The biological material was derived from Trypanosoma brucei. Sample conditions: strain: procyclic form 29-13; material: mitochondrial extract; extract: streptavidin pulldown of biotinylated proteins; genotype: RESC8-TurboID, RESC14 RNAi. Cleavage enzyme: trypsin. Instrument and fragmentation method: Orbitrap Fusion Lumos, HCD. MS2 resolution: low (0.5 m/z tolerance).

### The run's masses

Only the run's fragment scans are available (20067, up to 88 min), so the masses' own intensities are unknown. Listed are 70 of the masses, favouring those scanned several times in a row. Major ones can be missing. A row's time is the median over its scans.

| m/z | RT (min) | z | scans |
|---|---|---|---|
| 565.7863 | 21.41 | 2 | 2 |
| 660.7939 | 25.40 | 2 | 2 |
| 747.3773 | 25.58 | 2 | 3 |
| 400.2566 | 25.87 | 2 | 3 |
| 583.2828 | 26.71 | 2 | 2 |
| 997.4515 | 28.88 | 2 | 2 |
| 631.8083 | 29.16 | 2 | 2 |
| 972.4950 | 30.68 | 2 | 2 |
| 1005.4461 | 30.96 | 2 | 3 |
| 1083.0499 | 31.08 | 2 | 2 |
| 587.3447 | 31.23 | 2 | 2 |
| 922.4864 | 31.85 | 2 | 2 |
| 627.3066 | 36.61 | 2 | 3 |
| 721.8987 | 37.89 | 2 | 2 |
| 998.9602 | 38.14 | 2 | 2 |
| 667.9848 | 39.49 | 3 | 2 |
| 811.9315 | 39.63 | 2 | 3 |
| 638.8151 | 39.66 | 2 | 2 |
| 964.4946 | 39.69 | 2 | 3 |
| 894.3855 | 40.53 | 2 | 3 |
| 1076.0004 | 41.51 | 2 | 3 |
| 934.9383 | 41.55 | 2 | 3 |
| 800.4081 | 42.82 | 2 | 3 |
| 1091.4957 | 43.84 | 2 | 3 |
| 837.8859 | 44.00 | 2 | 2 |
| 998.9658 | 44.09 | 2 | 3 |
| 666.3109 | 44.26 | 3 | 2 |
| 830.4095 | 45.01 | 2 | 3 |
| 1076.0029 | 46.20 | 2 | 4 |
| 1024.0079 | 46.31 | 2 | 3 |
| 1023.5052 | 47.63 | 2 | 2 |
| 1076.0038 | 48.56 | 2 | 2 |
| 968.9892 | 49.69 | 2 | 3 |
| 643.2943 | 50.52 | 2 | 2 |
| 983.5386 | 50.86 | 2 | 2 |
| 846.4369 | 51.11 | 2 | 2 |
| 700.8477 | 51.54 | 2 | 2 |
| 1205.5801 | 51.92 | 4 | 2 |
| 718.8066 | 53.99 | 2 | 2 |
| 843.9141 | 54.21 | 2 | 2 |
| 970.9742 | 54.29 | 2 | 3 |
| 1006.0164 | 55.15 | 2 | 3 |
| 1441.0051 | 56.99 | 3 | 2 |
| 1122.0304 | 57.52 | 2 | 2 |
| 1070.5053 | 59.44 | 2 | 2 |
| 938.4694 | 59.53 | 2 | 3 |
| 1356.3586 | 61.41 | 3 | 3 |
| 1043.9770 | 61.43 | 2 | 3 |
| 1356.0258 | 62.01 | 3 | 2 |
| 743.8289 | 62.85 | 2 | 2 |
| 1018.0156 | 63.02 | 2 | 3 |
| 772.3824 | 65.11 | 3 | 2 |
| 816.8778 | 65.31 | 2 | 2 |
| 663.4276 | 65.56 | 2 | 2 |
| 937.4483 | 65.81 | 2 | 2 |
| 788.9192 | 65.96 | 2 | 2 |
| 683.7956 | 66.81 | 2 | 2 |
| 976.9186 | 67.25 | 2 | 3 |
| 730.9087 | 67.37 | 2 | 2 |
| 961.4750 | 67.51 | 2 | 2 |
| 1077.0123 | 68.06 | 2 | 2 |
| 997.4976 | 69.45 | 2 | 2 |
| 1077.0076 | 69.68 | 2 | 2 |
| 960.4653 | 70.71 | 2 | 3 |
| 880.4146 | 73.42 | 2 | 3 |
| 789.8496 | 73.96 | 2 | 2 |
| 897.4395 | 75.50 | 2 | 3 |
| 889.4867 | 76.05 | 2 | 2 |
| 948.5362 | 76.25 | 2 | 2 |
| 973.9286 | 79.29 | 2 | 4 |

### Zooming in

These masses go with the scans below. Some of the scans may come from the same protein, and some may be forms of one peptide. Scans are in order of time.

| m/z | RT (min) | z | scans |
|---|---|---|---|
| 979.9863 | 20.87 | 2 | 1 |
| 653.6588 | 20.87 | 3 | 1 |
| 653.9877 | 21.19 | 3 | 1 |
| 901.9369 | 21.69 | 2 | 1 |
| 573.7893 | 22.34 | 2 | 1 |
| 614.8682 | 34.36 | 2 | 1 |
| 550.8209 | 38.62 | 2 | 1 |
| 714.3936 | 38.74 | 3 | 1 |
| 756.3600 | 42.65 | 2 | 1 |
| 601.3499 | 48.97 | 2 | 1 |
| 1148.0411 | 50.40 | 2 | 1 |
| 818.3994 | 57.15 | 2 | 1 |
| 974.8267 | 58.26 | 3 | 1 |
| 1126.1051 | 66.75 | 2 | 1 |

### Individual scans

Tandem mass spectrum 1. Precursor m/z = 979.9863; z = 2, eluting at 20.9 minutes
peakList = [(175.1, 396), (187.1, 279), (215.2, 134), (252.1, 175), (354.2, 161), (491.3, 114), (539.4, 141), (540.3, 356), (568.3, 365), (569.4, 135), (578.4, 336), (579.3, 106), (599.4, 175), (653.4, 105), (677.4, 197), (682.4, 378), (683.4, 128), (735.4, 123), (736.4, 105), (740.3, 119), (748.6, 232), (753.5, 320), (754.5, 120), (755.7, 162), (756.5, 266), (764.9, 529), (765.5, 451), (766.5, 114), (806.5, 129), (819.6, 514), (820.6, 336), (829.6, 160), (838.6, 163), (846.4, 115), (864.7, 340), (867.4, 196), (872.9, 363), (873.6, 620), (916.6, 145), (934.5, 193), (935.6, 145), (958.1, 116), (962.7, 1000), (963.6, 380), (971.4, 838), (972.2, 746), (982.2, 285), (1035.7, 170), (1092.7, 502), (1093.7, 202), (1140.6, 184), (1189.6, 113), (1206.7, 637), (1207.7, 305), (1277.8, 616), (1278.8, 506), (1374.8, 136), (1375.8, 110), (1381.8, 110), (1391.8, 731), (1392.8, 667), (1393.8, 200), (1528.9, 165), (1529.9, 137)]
What each peak is: 175.1 -> y1; 491.3 -> y4; 578.4 -> y5; 677.4 -> y6; 748.6 -> y7; 819.6 -> y8; 934.5 -> y9; 1035.7 -> y10; 1092.7 -> y11; 1206.7 -> y12; 1277.8 -> y13; 1391.8 -> y14; 1528.9 -> y15; 764.9 -> y15++; 829.6 -> y16++; 872.9 -> y17++; 215.2 -> b2; 568.3 -> b5; 682.4 -> b6; 753.5 -> b7; 867.4 -> b8; 1140.6 -> b11; 1381.8 -> b14; 916.6 -> y9-H2O; 1189.6 -> y12-NH3; 1374.8 -> y14-NH3; 735.4 -> b7-H2O; 187.1 -> a2; 540.3 -> a5; 971.4 -> p-H2O++; 569.4 -> b5 13C; 579.3 -> y5 13C; 683.4 -> b6 13C; 754.5 -> b7 13C; 820.6 -> y8 13C; 935.6 -> y9 13C; 1093.7 -> y11 13C; 1207.7 -> y12 13C; 1278.8 -> y13 13C; 1375.8 -> y14-NH3 13C; 1392.8 -> y14 13C; 1529.9 -> y15 13C
Possible peptides:
  TISEHNANGTDAAVSSTKR | 99%
Source protein: Uncharacterized protein (28H13.155, Q586X8)

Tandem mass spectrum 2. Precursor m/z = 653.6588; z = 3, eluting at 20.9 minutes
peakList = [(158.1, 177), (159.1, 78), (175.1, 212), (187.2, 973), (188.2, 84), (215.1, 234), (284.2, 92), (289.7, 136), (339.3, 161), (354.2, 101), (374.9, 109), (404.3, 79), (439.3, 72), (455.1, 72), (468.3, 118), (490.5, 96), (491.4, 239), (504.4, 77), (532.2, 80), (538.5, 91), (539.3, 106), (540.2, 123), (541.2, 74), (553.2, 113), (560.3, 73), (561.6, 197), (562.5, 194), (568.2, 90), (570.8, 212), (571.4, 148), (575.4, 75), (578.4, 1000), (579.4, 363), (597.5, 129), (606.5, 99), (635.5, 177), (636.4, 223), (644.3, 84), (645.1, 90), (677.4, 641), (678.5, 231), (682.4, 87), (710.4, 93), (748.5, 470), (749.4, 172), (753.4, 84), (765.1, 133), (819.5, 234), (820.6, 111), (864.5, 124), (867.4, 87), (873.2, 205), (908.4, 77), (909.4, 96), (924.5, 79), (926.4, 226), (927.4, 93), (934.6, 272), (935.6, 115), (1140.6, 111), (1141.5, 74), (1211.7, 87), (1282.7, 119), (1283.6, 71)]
Same neutral mass as scan 1, at another charge and at about the same time. The peaks in common include that scan's y4, y5, y6, y7, y8, y9, y15++ and y17++.
What each peak is: 175.1 -> y1; 404.3 -> y3; 491.4 -> y4; 578.4 -> y5; 289.7 -> y5++; 677.4 -> y6; 339.3 -> y6++; 748.5 -> y7; 374.9 -> y7++; 819.5 -> y8; 934.6 -> y9; 765.1 -> y15++; 873.2 -> y17++; 215.1 -> b2; 568.2 -> b5; 682.4 -> b6; 753.4 -> b7; 867.4 -> b8; 924.5 -> b9; 1140.6 -> b11; 570.8 -> b11++; 1211.7 -> b12; 606.5 -> b12++; 1282.7 -> b13; 560.3 -> y5-H2O; 284.2 -> b3-H2O; 597.5 -> b12-H2O++; 187.2 -> a2; 579.4 -> y5 13C; 678.5 -> y6 13C; 749.4 -> y7 13C; 820.6 -> y8 13C; 935.6 -> y9 13C; 1141.5 -> b11 13C; 1283.6 -> b13 13C
Possible peptides:
  TISEHNANGTDAAVSSTKR | 99%
Source protein: Uncharacterized protein (28H13.155, Q586X8)

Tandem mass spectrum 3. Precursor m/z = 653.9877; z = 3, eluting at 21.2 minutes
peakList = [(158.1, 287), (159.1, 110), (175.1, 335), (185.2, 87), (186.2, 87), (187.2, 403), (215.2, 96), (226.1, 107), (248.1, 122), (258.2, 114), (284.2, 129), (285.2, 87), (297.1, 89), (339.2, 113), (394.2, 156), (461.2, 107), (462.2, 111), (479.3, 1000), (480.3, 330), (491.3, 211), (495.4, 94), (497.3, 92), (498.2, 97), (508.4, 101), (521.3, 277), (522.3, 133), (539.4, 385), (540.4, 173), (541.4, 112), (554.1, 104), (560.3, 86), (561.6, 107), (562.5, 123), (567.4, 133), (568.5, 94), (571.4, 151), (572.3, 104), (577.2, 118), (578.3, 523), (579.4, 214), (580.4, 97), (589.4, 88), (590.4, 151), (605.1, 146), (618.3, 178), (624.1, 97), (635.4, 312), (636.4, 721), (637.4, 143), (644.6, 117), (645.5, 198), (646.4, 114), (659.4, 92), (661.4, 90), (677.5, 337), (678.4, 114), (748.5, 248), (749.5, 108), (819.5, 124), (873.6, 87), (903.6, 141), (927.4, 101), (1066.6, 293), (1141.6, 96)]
Relative to scan 1, this peptide measures about 0.98 Da heavier. Recurring here: that scan's b2, y1, y4, y5, y6, y7 and y8.
What each peak is: 175.1 -> y1; 491.3 -> y4; 578.3 -> y5; 677.5 -> y6; 339.2 -> y6++; 748.5 -> y7; 819.5 -> y8; 873.6 -> y17++; 215.2 -> b2; 1141.6 -> b11; 571.4 -> b11++; 560.3 -> y5-H2O; 659.4 -> y6-H2O; 284.2 -> b3-H2O; 562.5 -> b11-H2O++; 187.2 -> a2; 579.4 -> y5 13C; 678.4 -> y6 13C; 749.5 -> y7 13C
Possible peptides:
  TISEHNAN[Deamidated]GTDAAVSSTKR | 55%
  TISEHN[Deamidated]ANGTDAAVSSTKR | 15%
  anything else | 30%
These differ only in where the modification sits.
Source protein: Uncharacterized protein (28H13.155, Q586X8), if the peptide is right

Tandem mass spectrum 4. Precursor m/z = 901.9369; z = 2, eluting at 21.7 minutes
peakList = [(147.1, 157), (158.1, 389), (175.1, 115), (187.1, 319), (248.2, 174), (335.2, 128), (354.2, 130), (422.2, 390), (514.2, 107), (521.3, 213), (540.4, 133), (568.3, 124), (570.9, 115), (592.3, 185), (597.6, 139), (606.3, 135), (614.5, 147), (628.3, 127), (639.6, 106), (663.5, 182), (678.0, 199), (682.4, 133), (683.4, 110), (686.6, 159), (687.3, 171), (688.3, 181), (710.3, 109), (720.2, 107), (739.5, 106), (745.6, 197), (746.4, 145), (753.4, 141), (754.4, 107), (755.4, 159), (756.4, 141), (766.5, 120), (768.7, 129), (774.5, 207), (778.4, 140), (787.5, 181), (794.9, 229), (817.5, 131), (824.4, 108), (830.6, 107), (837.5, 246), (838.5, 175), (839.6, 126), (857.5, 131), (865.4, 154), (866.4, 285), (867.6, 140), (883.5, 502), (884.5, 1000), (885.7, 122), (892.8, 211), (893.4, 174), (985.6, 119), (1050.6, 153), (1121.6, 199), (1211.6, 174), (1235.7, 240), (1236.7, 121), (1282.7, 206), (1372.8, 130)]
Compared with scan 2, this peptide measures about 156.10 Da lighter. The peaks in common include that scan's b5, b6, b7, b12 and b13. Shifted by that mass: that scan's y3 to 248.2 (y2 here), y4 to 335.2 (y3 here), y5 to 422.2 (y4 here), y6 to 521.3 (y5 here), y7 to 592.3 (y6 here).
What each peak is: 147.1 -> y1; 248.2 -> y2; 335.2 -> y3; 422.2 -> y4; 521.3 -> y5; 592.3 -> y6; 663.5 -> y7; 778.4 -> y8; 1050.6 -> y11; 1121.6 -> y12; 1235.7 -> y13; 1372.8 -> y14; 794.9 -> y16++; 568.3 -> b5; 682.4 -> b6; 753.4 -> b7; 1211.6 -> b12; 1282.7 -> b13; 187.1 -> a2; 540.4 -> a5; 892.8 -> p-H2O++; 1236.7 -> y13 13C
Possible peptides:
  TISEHNANGTDAAVSSTK | 99%
Source protein: Uncharacterized protein (28H13.155, Q586X8)

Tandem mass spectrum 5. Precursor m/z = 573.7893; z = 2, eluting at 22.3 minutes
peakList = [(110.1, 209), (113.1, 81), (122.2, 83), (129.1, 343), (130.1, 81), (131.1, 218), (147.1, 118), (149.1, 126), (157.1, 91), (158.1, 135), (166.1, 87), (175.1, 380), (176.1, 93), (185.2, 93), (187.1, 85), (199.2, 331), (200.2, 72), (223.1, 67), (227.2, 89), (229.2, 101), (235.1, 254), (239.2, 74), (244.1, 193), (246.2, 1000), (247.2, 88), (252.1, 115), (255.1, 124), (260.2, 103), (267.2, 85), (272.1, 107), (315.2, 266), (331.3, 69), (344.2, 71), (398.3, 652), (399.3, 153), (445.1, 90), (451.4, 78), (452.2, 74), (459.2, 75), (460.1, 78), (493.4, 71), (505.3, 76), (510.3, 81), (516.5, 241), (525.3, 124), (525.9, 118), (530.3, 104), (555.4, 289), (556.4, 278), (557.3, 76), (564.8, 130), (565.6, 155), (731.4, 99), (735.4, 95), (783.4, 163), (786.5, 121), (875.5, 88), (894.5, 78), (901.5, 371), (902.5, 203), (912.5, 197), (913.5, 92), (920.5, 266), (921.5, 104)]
What each peak is: 175.1 -> y1; 246.2 -> y2; 875.5 -> y7; 516.5 -> y8++; 272.1 -> b2; 510.3 -> b4; 786.5 -> b6; 901.5 -> b7; 451.4 -> b7++; 157.1 -> y1-H2O; 158.1 -> y1-NH3; 344.2 -> y3-NH3; 255.1 -> b2-NH3; 493.4 -> b4-NH3; 244.1 -> a2; 564.8 -> p-H2O++; 110.1 -> imm H; 902.5 -> b7 13C
Possible peptides:
  DRHTYIDAR | 98%
Source protein: Uncharacterized protein (Tb11.02.0220, Q386P8)

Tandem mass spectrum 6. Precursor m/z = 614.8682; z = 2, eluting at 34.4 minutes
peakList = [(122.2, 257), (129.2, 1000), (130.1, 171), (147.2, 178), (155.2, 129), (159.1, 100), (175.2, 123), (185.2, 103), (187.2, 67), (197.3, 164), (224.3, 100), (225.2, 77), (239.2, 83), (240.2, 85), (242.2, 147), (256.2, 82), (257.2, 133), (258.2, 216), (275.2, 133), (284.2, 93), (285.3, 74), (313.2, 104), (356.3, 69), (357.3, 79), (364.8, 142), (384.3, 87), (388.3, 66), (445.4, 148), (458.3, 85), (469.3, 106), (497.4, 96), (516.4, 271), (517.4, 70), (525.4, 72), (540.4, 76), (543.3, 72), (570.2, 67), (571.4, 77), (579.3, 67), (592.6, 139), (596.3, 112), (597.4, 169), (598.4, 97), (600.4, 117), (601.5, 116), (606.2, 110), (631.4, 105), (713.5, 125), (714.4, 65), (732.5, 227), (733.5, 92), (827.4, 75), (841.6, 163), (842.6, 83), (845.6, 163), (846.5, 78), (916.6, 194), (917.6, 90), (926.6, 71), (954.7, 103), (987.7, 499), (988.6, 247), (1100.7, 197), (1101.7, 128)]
What each peak is: 147.2 -> y1; 275.2 -> y2; 388.3 -> y3; 445.4 -> y4; 516.4 -> y5; 631.4 -> y6; 732.5 -> y7; 845.6 -> y8; 916.6 -> y9; 987.7 -> y10; 1100.7 -> y11; 242.2 -> b2; 313.2 -> b3; 384.3 -> b4; 497.4 -> b5; 713.5 -> b7; 357.3 -> b7++; 841.6 -> b9; 954.7 -> b10; 129.2 -> y1-H2O; 257.2 -> y2-H2O; 258.2 -> y2-NH3; 827.4 -> y8-H2O; 224.3 -> b2-H2O; 356.3 -> a4; 926.6 -> a10; 606.2 -> p-H2O++; 517.4 -> y5 13C; 733.5 -> y7 13C; 842.6 -> b9 13C; 846.5 -> y8 13C; 917.6 -> y9 13C; 988.6 -> y10 13C; 1101.7 -> y11 13C
Possible peptides:
  KLAALTDAGIQK | 99%
Source protein: Uncharacterized protein (28H13.155, Q586X8)

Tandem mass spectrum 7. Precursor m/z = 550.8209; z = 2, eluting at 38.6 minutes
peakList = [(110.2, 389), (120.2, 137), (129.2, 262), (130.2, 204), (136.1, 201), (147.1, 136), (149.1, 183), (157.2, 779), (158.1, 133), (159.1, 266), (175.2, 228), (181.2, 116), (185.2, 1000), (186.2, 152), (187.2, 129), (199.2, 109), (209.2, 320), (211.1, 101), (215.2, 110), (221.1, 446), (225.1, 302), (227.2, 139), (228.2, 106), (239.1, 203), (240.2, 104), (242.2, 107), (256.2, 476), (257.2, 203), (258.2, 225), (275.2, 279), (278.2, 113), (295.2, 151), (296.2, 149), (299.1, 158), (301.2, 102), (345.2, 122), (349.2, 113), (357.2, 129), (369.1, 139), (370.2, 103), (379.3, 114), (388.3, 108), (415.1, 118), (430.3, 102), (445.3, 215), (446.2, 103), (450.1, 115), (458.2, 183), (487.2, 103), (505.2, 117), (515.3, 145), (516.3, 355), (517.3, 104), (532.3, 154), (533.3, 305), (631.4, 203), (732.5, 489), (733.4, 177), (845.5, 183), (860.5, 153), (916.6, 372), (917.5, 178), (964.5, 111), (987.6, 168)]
Compared with scan 6, the neutral mass is about 128.09 Da lighter. The peaks in common include scan 6's y3, y4, y5, y6, y7, y8, y9 and y10. Moved by the same mass: scan 6's b3 to 185.2 (b2 here), b4 to 256.2 (b3 here).
What each peak is: 147.1 -> y1; 275.2 -> y2; 388.3 -> y3; 445.3 -> y4; 516.3 -> y5; 631.4 -> y6; 732.5 -> y7; 845.5 -> y8; 916.6 -> y9; 987.6 -> y10; 185.2 -> b2; 256.2 -> b3; 258.2 -> y2-NH3; 157.2 -> a2; 517.3 -> y5 13C; 733.4 -> y7 13C; 917.5 -> y9 13C
Possible peptides:
  LAALTDAGIQK | 99%
Source protein: Uncharacterized protein (28H13.155, Q586X8)

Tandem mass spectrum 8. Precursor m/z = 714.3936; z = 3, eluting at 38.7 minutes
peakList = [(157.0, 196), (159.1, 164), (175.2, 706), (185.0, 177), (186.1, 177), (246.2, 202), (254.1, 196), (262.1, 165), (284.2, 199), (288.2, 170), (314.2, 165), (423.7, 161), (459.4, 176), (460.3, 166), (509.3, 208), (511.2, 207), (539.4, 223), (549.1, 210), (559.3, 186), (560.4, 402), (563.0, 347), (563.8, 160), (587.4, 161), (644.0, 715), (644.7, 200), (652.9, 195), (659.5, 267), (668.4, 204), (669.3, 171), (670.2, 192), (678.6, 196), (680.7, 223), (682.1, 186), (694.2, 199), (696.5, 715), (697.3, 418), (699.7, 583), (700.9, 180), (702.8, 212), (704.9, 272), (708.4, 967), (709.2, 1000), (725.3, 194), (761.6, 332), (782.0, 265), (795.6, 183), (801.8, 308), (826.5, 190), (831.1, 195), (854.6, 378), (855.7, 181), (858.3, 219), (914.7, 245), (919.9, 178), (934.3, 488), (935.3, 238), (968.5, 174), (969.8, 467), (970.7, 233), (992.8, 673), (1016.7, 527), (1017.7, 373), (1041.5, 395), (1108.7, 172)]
What each peak is: 175.2 -> y1; 761.6 -> y6; 1016.7 -> y9; 644.0 -> y11++; 801.8 -> y14++; 858.3 -> y15++; 914.7 -> y16++; 992.8 -> y18++; 539.4 -> b5; 725.3 -> b7; 854.6 -> b8; 968.5 -> b9; 563.0 -> b10++; 795.6 -> b15++; 934.3 -> b17++; 186.1 -> a2; 855.7 -> b8 13C; 1017.7 -> y9 13C
Possible peptides:
  RGVIIGEENRPGTPIYNVR isolated at M+1 | 65%
  RGVIIGEENRPGTPIYN[Deamidated]VR | 15%
  anything else | 20%
Source protein: Elongation factor 2 (Tb10.70.2650, Q38BE4)

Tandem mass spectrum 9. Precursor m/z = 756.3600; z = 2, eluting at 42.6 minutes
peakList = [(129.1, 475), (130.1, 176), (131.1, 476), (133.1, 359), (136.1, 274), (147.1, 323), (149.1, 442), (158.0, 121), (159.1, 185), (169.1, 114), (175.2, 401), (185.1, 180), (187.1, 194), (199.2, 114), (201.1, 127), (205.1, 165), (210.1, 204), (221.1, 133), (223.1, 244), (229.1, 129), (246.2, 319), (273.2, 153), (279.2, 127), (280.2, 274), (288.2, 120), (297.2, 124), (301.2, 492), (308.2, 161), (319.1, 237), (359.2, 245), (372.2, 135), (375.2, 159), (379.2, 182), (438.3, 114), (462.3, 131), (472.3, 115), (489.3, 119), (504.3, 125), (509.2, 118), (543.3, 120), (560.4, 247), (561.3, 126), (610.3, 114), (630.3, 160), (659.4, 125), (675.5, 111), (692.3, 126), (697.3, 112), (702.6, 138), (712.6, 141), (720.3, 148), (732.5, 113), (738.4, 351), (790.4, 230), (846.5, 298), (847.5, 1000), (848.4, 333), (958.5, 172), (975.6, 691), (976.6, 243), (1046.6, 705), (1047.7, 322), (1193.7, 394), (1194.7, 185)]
What each peak is: 175.2 -> y1; 246.2 -> y2; 359.2 -> y3; 472.3 -> y4; 543.3 -> y5; 630.3 -> y6; 790.4 -> y7; 847.5 -> y8; 975.6 -> y9; 1046.6 -> y10; 1193.7 -> y11; 159.1 -> b2; 319.1 -> b3; 229.1 -> y2-NH3; 958.5 -> y9-NH3; 301.2 -> b3-H2O; 131.1 -> a2; 438.3 -> a4; 509.2 -> a5; 848.4 -> y8 13C; 976.6 -> y9 13C; 1047.7 -> y10 13C; 1194.7 -> y11 13C
Possible peptides:
  GTC[Carbamidomethyl]FAQGC[Carbamidomethyl]SALIAR | 99%
Source protein: Uncharacterized protein (Tb11.02.0220, Q386P8)

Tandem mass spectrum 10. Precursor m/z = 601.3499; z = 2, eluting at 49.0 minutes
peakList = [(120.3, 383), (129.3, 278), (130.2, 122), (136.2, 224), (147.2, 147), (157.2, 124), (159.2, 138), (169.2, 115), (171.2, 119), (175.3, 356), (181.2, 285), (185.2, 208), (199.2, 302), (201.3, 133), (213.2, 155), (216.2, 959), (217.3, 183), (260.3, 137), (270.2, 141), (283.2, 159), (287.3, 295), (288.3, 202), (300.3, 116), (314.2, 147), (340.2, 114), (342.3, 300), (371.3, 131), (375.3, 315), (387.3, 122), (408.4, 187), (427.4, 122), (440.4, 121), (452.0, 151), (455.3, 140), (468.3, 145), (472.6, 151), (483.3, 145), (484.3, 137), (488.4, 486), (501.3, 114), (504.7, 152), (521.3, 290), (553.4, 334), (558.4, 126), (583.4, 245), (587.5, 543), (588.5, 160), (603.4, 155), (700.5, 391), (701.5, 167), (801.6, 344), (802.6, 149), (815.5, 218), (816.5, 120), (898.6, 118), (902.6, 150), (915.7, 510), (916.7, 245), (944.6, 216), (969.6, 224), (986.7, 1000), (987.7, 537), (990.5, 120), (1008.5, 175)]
What each peak is: 175.3 -> y1; 288.3 -> y2; 375.3 -> y3; 488.4 -> y4; 587.5 -> y5; 700.5 -> y6; 801.6 -> y7; 915.7 -> y8; 986.7 -> y9; 216.2 -> b2; 287.3 -> b3; 157.2 -> y1-H2O; 898.6 -> y8-NH3; 969.6 -> y9-NH3; 199.2 -> b2-NH3; 270.2 -> b3-NH3; 588.5 -> y5 13C; 701.5 -> y6 13C; 802.6 -> y7 13C; 916.7 -> y8 13C; 987.7 -> y9 13C
Possible peptides:
  SQANTLVLSIR | 99%
Source protein: Elongation factor 2 (Tb10.70.2650, Q38BE4)

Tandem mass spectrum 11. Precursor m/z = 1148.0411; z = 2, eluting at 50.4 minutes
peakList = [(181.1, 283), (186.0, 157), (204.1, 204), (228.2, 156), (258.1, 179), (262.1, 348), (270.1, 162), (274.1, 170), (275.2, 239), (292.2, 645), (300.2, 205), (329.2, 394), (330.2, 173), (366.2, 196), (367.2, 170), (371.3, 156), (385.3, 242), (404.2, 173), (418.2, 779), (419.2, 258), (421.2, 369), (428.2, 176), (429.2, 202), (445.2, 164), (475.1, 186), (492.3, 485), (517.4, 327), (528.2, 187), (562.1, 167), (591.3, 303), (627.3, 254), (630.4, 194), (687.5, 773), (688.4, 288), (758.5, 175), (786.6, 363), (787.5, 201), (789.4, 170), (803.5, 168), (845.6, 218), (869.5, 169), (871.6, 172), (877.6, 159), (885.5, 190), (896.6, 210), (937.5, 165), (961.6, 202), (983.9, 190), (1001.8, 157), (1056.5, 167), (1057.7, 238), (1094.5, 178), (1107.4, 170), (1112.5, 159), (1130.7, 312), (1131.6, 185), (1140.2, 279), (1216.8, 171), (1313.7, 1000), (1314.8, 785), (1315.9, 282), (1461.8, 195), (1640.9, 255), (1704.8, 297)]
What each peak is: 262.1 -> y2; 418.2 -> y4; 517.4 -> y5; 630.4 -> y6; 687.5 -> y7; 786.6 -> y8; 885.5 -> y9; 1056.5 -> y11; 1216.8 -> y12; 1313.7 -> y13; 1704.8 -> y16; 292.2 -> b2; 421.2 -> b3; 492.3 -> b4; 591.3 -> b5; 1057.7 -> y20-H2O++; 274.1 -> b2-H2O; 275.2 -> b2-NH3; 404.2 -> b3-NH3; 475.1 -> b4-NH3; 419.2 -> y4 13C; 688.4 -> y7 13C; 787.5 -> y8 13C; 1314.8 -> y13 13C
Possible peptides:
  YQEAVEDM[Oxidation]PC[Carbamidomethyl]GNVVGLVGVDK | 99%
Source protein: Elongation factor 2 (Tb10.70.2650, Q38BE4)

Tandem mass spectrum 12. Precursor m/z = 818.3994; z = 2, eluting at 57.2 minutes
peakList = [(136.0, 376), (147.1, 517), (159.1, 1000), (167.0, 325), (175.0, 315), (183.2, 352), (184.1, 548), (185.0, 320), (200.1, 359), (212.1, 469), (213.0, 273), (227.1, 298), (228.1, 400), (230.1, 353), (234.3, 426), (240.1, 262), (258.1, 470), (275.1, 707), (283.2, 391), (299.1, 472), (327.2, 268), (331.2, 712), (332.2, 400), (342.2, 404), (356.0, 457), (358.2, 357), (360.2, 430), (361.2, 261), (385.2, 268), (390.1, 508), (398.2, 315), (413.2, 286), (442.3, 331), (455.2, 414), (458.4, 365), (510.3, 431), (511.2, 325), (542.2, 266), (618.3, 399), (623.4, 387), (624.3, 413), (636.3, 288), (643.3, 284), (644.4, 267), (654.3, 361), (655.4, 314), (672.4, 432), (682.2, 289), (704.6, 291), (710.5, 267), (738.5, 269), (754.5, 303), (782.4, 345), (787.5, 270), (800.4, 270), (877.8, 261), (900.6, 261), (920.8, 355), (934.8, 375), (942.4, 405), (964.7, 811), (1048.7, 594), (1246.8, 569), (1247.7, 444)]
What each peak is: 147.1 -> y1; 234.3 -> y2; 510.3 -> y4; 623.4 -> y5; 754.5 -> y6; 964.7 -> y8; 1246.8 -> y11; 275.1 -> b2; 390.1 -> b3; 672.4 -> b6; 654.3 -> b6-H2O; 136.0 -> imm Y; 1247.7 -> y11 13C
Possible peptides:
  NC[Carbamidomethyl]DPNAPLMLYISK | 99%
Source protein: Elongation factor 2 (Tb10.70.2650, Q38BE4)

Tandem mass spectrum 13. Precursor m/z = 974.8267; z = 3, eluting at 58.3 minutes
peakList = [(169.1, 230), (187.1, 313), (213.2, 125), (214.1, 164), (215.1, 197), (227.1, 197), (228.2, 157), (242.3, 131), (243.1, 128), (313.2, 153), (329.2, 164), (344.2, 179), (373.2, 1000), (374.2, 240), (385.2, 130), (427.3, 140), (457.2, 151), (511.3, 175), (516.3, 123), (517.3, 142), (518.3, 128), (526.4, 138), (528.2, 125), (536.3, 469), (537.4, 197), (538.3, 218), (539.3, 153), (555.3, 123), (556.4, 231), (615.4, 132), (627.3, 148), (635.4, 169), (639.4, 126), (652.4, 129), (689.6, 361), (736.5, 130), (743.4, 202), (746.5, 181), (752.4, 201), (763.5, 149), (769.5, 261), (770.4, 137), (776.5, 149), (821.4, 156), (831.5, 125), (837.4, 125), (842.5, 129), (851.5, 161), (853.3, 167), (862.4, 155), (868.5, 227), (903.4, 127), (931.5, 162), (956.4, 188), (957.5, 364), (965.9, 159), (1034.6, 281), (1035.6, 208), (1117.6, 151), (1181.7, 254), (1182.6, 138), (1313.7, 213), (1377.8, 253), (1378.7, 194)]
What each peak is: 373.2 -> y3; 536.3 -> y4; 635.4 -> y5; 763.5 -> y6; 1034.6 -> y9; 1181.7 -> y10; 1377.8 -> y12; 689.6 -> y12++; 215.1 -> b2; 457.2 -> b4; 556.4 -> b5; 769.5 -> b7; 868.5 -> b8; 538.3 -> b5-H2O; 652.4 -> b6-H2O; 752.4 -> b7-NH3; 851.5 -> b8-NH3; 187.1 -> a2 or y3++; 862.4 -> y7 or b16-H2O++; 374.2 -> y3 13C; 537.4 -> y4 13C; 770.4 -> b7 13C; 1182.6 -> y10 13C; 1378.7 -> y12 13C
Possible peptides:
  TLQNVNVVIATYNDPVM[Oxidation]GDVQVYPEK | 99%
Source protein: Elongation factor 2 (Tb10.70.2650, Q38BE4)

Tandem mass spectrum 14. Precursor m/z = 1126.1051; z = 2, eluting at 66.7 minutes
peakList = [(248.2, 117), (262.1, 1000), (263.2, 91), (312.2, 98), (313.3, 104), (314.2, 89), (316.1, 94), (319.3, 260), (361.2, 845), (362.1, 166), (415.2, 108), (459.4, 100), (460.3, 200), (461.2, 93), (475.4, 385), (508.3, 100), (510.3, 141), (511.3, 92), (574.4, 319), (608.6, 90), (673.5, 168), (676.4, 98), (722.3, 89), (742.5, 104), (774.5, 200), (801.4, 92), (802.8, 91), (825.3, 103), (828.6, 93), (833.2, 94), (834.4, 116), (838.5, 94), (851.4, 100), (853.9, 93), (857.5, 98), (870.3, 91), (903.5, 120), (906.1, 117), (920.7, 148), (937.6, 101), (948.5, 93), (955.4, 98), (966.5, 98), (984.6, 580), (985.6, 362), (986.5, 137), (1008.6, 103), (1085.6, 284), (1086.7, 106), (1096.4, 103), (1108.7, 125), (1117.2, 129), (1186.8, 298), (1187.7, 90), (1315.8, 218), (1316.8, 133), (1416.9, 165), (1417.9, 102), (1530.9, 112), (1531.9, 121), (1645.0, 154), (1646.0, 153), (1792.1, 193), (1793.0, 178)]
What each peak is: 248.2 -> y2; 319.3 -> y3; 475.4 -> y5; 574.4 -> y6; 673.5 -> y7; 774.5 -> y8; 984.6 -> y10; 1085.6 -> y11; 1186.8 -> y12; 1315.8 -> y13; 1416.9 -> y14; 1530.9 -> y15; 1645.0 -> y16; 1792.1 -> y17; 262.1 -> b2; 361.2 -> b3; 460.3 -> b4; 1117.2 -> p-H2O++; 362.1 -> b3 13C; 985.6 -> y10 13C; 1086.7 -> y11 13C; 1187.7 -> y12 13C; 1316.8 -> y13 13C; 1417.9 -> y14 13C; 1531.9 -> y15 13C; 1646.0 -> y16 13C; 1793.0 -> y17 13C
Possible peptides:
  FNVVFNNTETTPLTVVGVATK | 99%
Source protein: Abnormal spindle-like microcephaly-associated protein ASH domain-containing protein (Tb06.3D8.330, Q583U1)

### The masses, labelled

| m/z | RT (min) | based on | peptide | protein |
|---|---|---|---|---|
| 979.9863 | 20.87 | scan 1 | TISEHNANGTDAAVSSTKR | 28H13.155 |
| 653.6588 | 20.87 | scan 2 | TISEHNANGTDAAVSSTKR | 28H13.155 |
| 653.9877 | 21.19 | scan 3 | TISEHNAN[Deamidated]GTDAAVSSTKR (uncertain) | 28H13.155, if the peptide is right |
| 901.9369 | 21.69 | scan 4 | TISEHNANGTDAAVSSTK | 28H13.155 |
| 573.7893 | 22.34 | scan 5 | DRHTYIDAR | Uncharacterized protein (Q386P8) |
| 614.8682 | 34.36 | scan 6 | KLAALTDAGIQK | 28H13.155 |
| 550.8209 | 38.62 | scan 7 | LAALTDAGIQK | 28H13.155 |
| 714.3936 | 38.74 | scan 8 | RGVIIGEENRPGTPIYNVR isolated at M+1 (modification uncertain) | Elongation factor 2 (Q38BE4) |
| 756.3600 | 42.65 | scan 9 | GTC[Carbamidomethyl]FAQGC[Carbamidomethyl]SALIAR | Uncharacterized protein (Q386P8) |
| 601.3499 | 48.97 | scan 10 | SQANTLVLSIR | Elongation factor 2 (Q38BE4) |
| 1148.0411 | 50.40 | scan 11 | YQEAVEDM[Oxidation]PC[Carbamidomethyl]GNVVGLVGVDK | Elongation factor 2 (Q38BE4) |
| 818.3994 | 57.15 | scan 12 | NC[Carbamidomethyl]DPNAPLMLYISK | Elongation factor 2 (Q38BE4) |
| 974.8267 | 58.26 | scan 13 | TLQNVNVVIATYNDPVM[Oxidation]GDVQVYPEK | Elongation factor 2 (Q38BE4) |
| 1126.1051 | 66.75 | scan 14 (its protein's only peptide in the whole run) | FNVVFNNTETTPLTVVGVATK | Tb06.3D8.330 (rests on one peptide) |

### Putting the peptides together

- Scans 1, 2, 4, 6 and 7: 4 peptides of Uncharacterized protein (28H13.155, Q586X8). These scans cover residues 30-60 of its 144 residues. Scan 3 may belong here too.
- Scans 5 and 9: 2 peptides of Uncharacterized protein (Tb11.02.0220, Q386P8). These scans cover residues 189-202 and 506-514 of its 621 residues.
- Scans 8, 10, 11, 12 and 13: 5 peptides of Elongation factor 2 (Tb10.70.2650, Q38BE4). These scans cover residues 179-204, 371-384, 442-462, 755-773 and 817-827 of its 846 residues.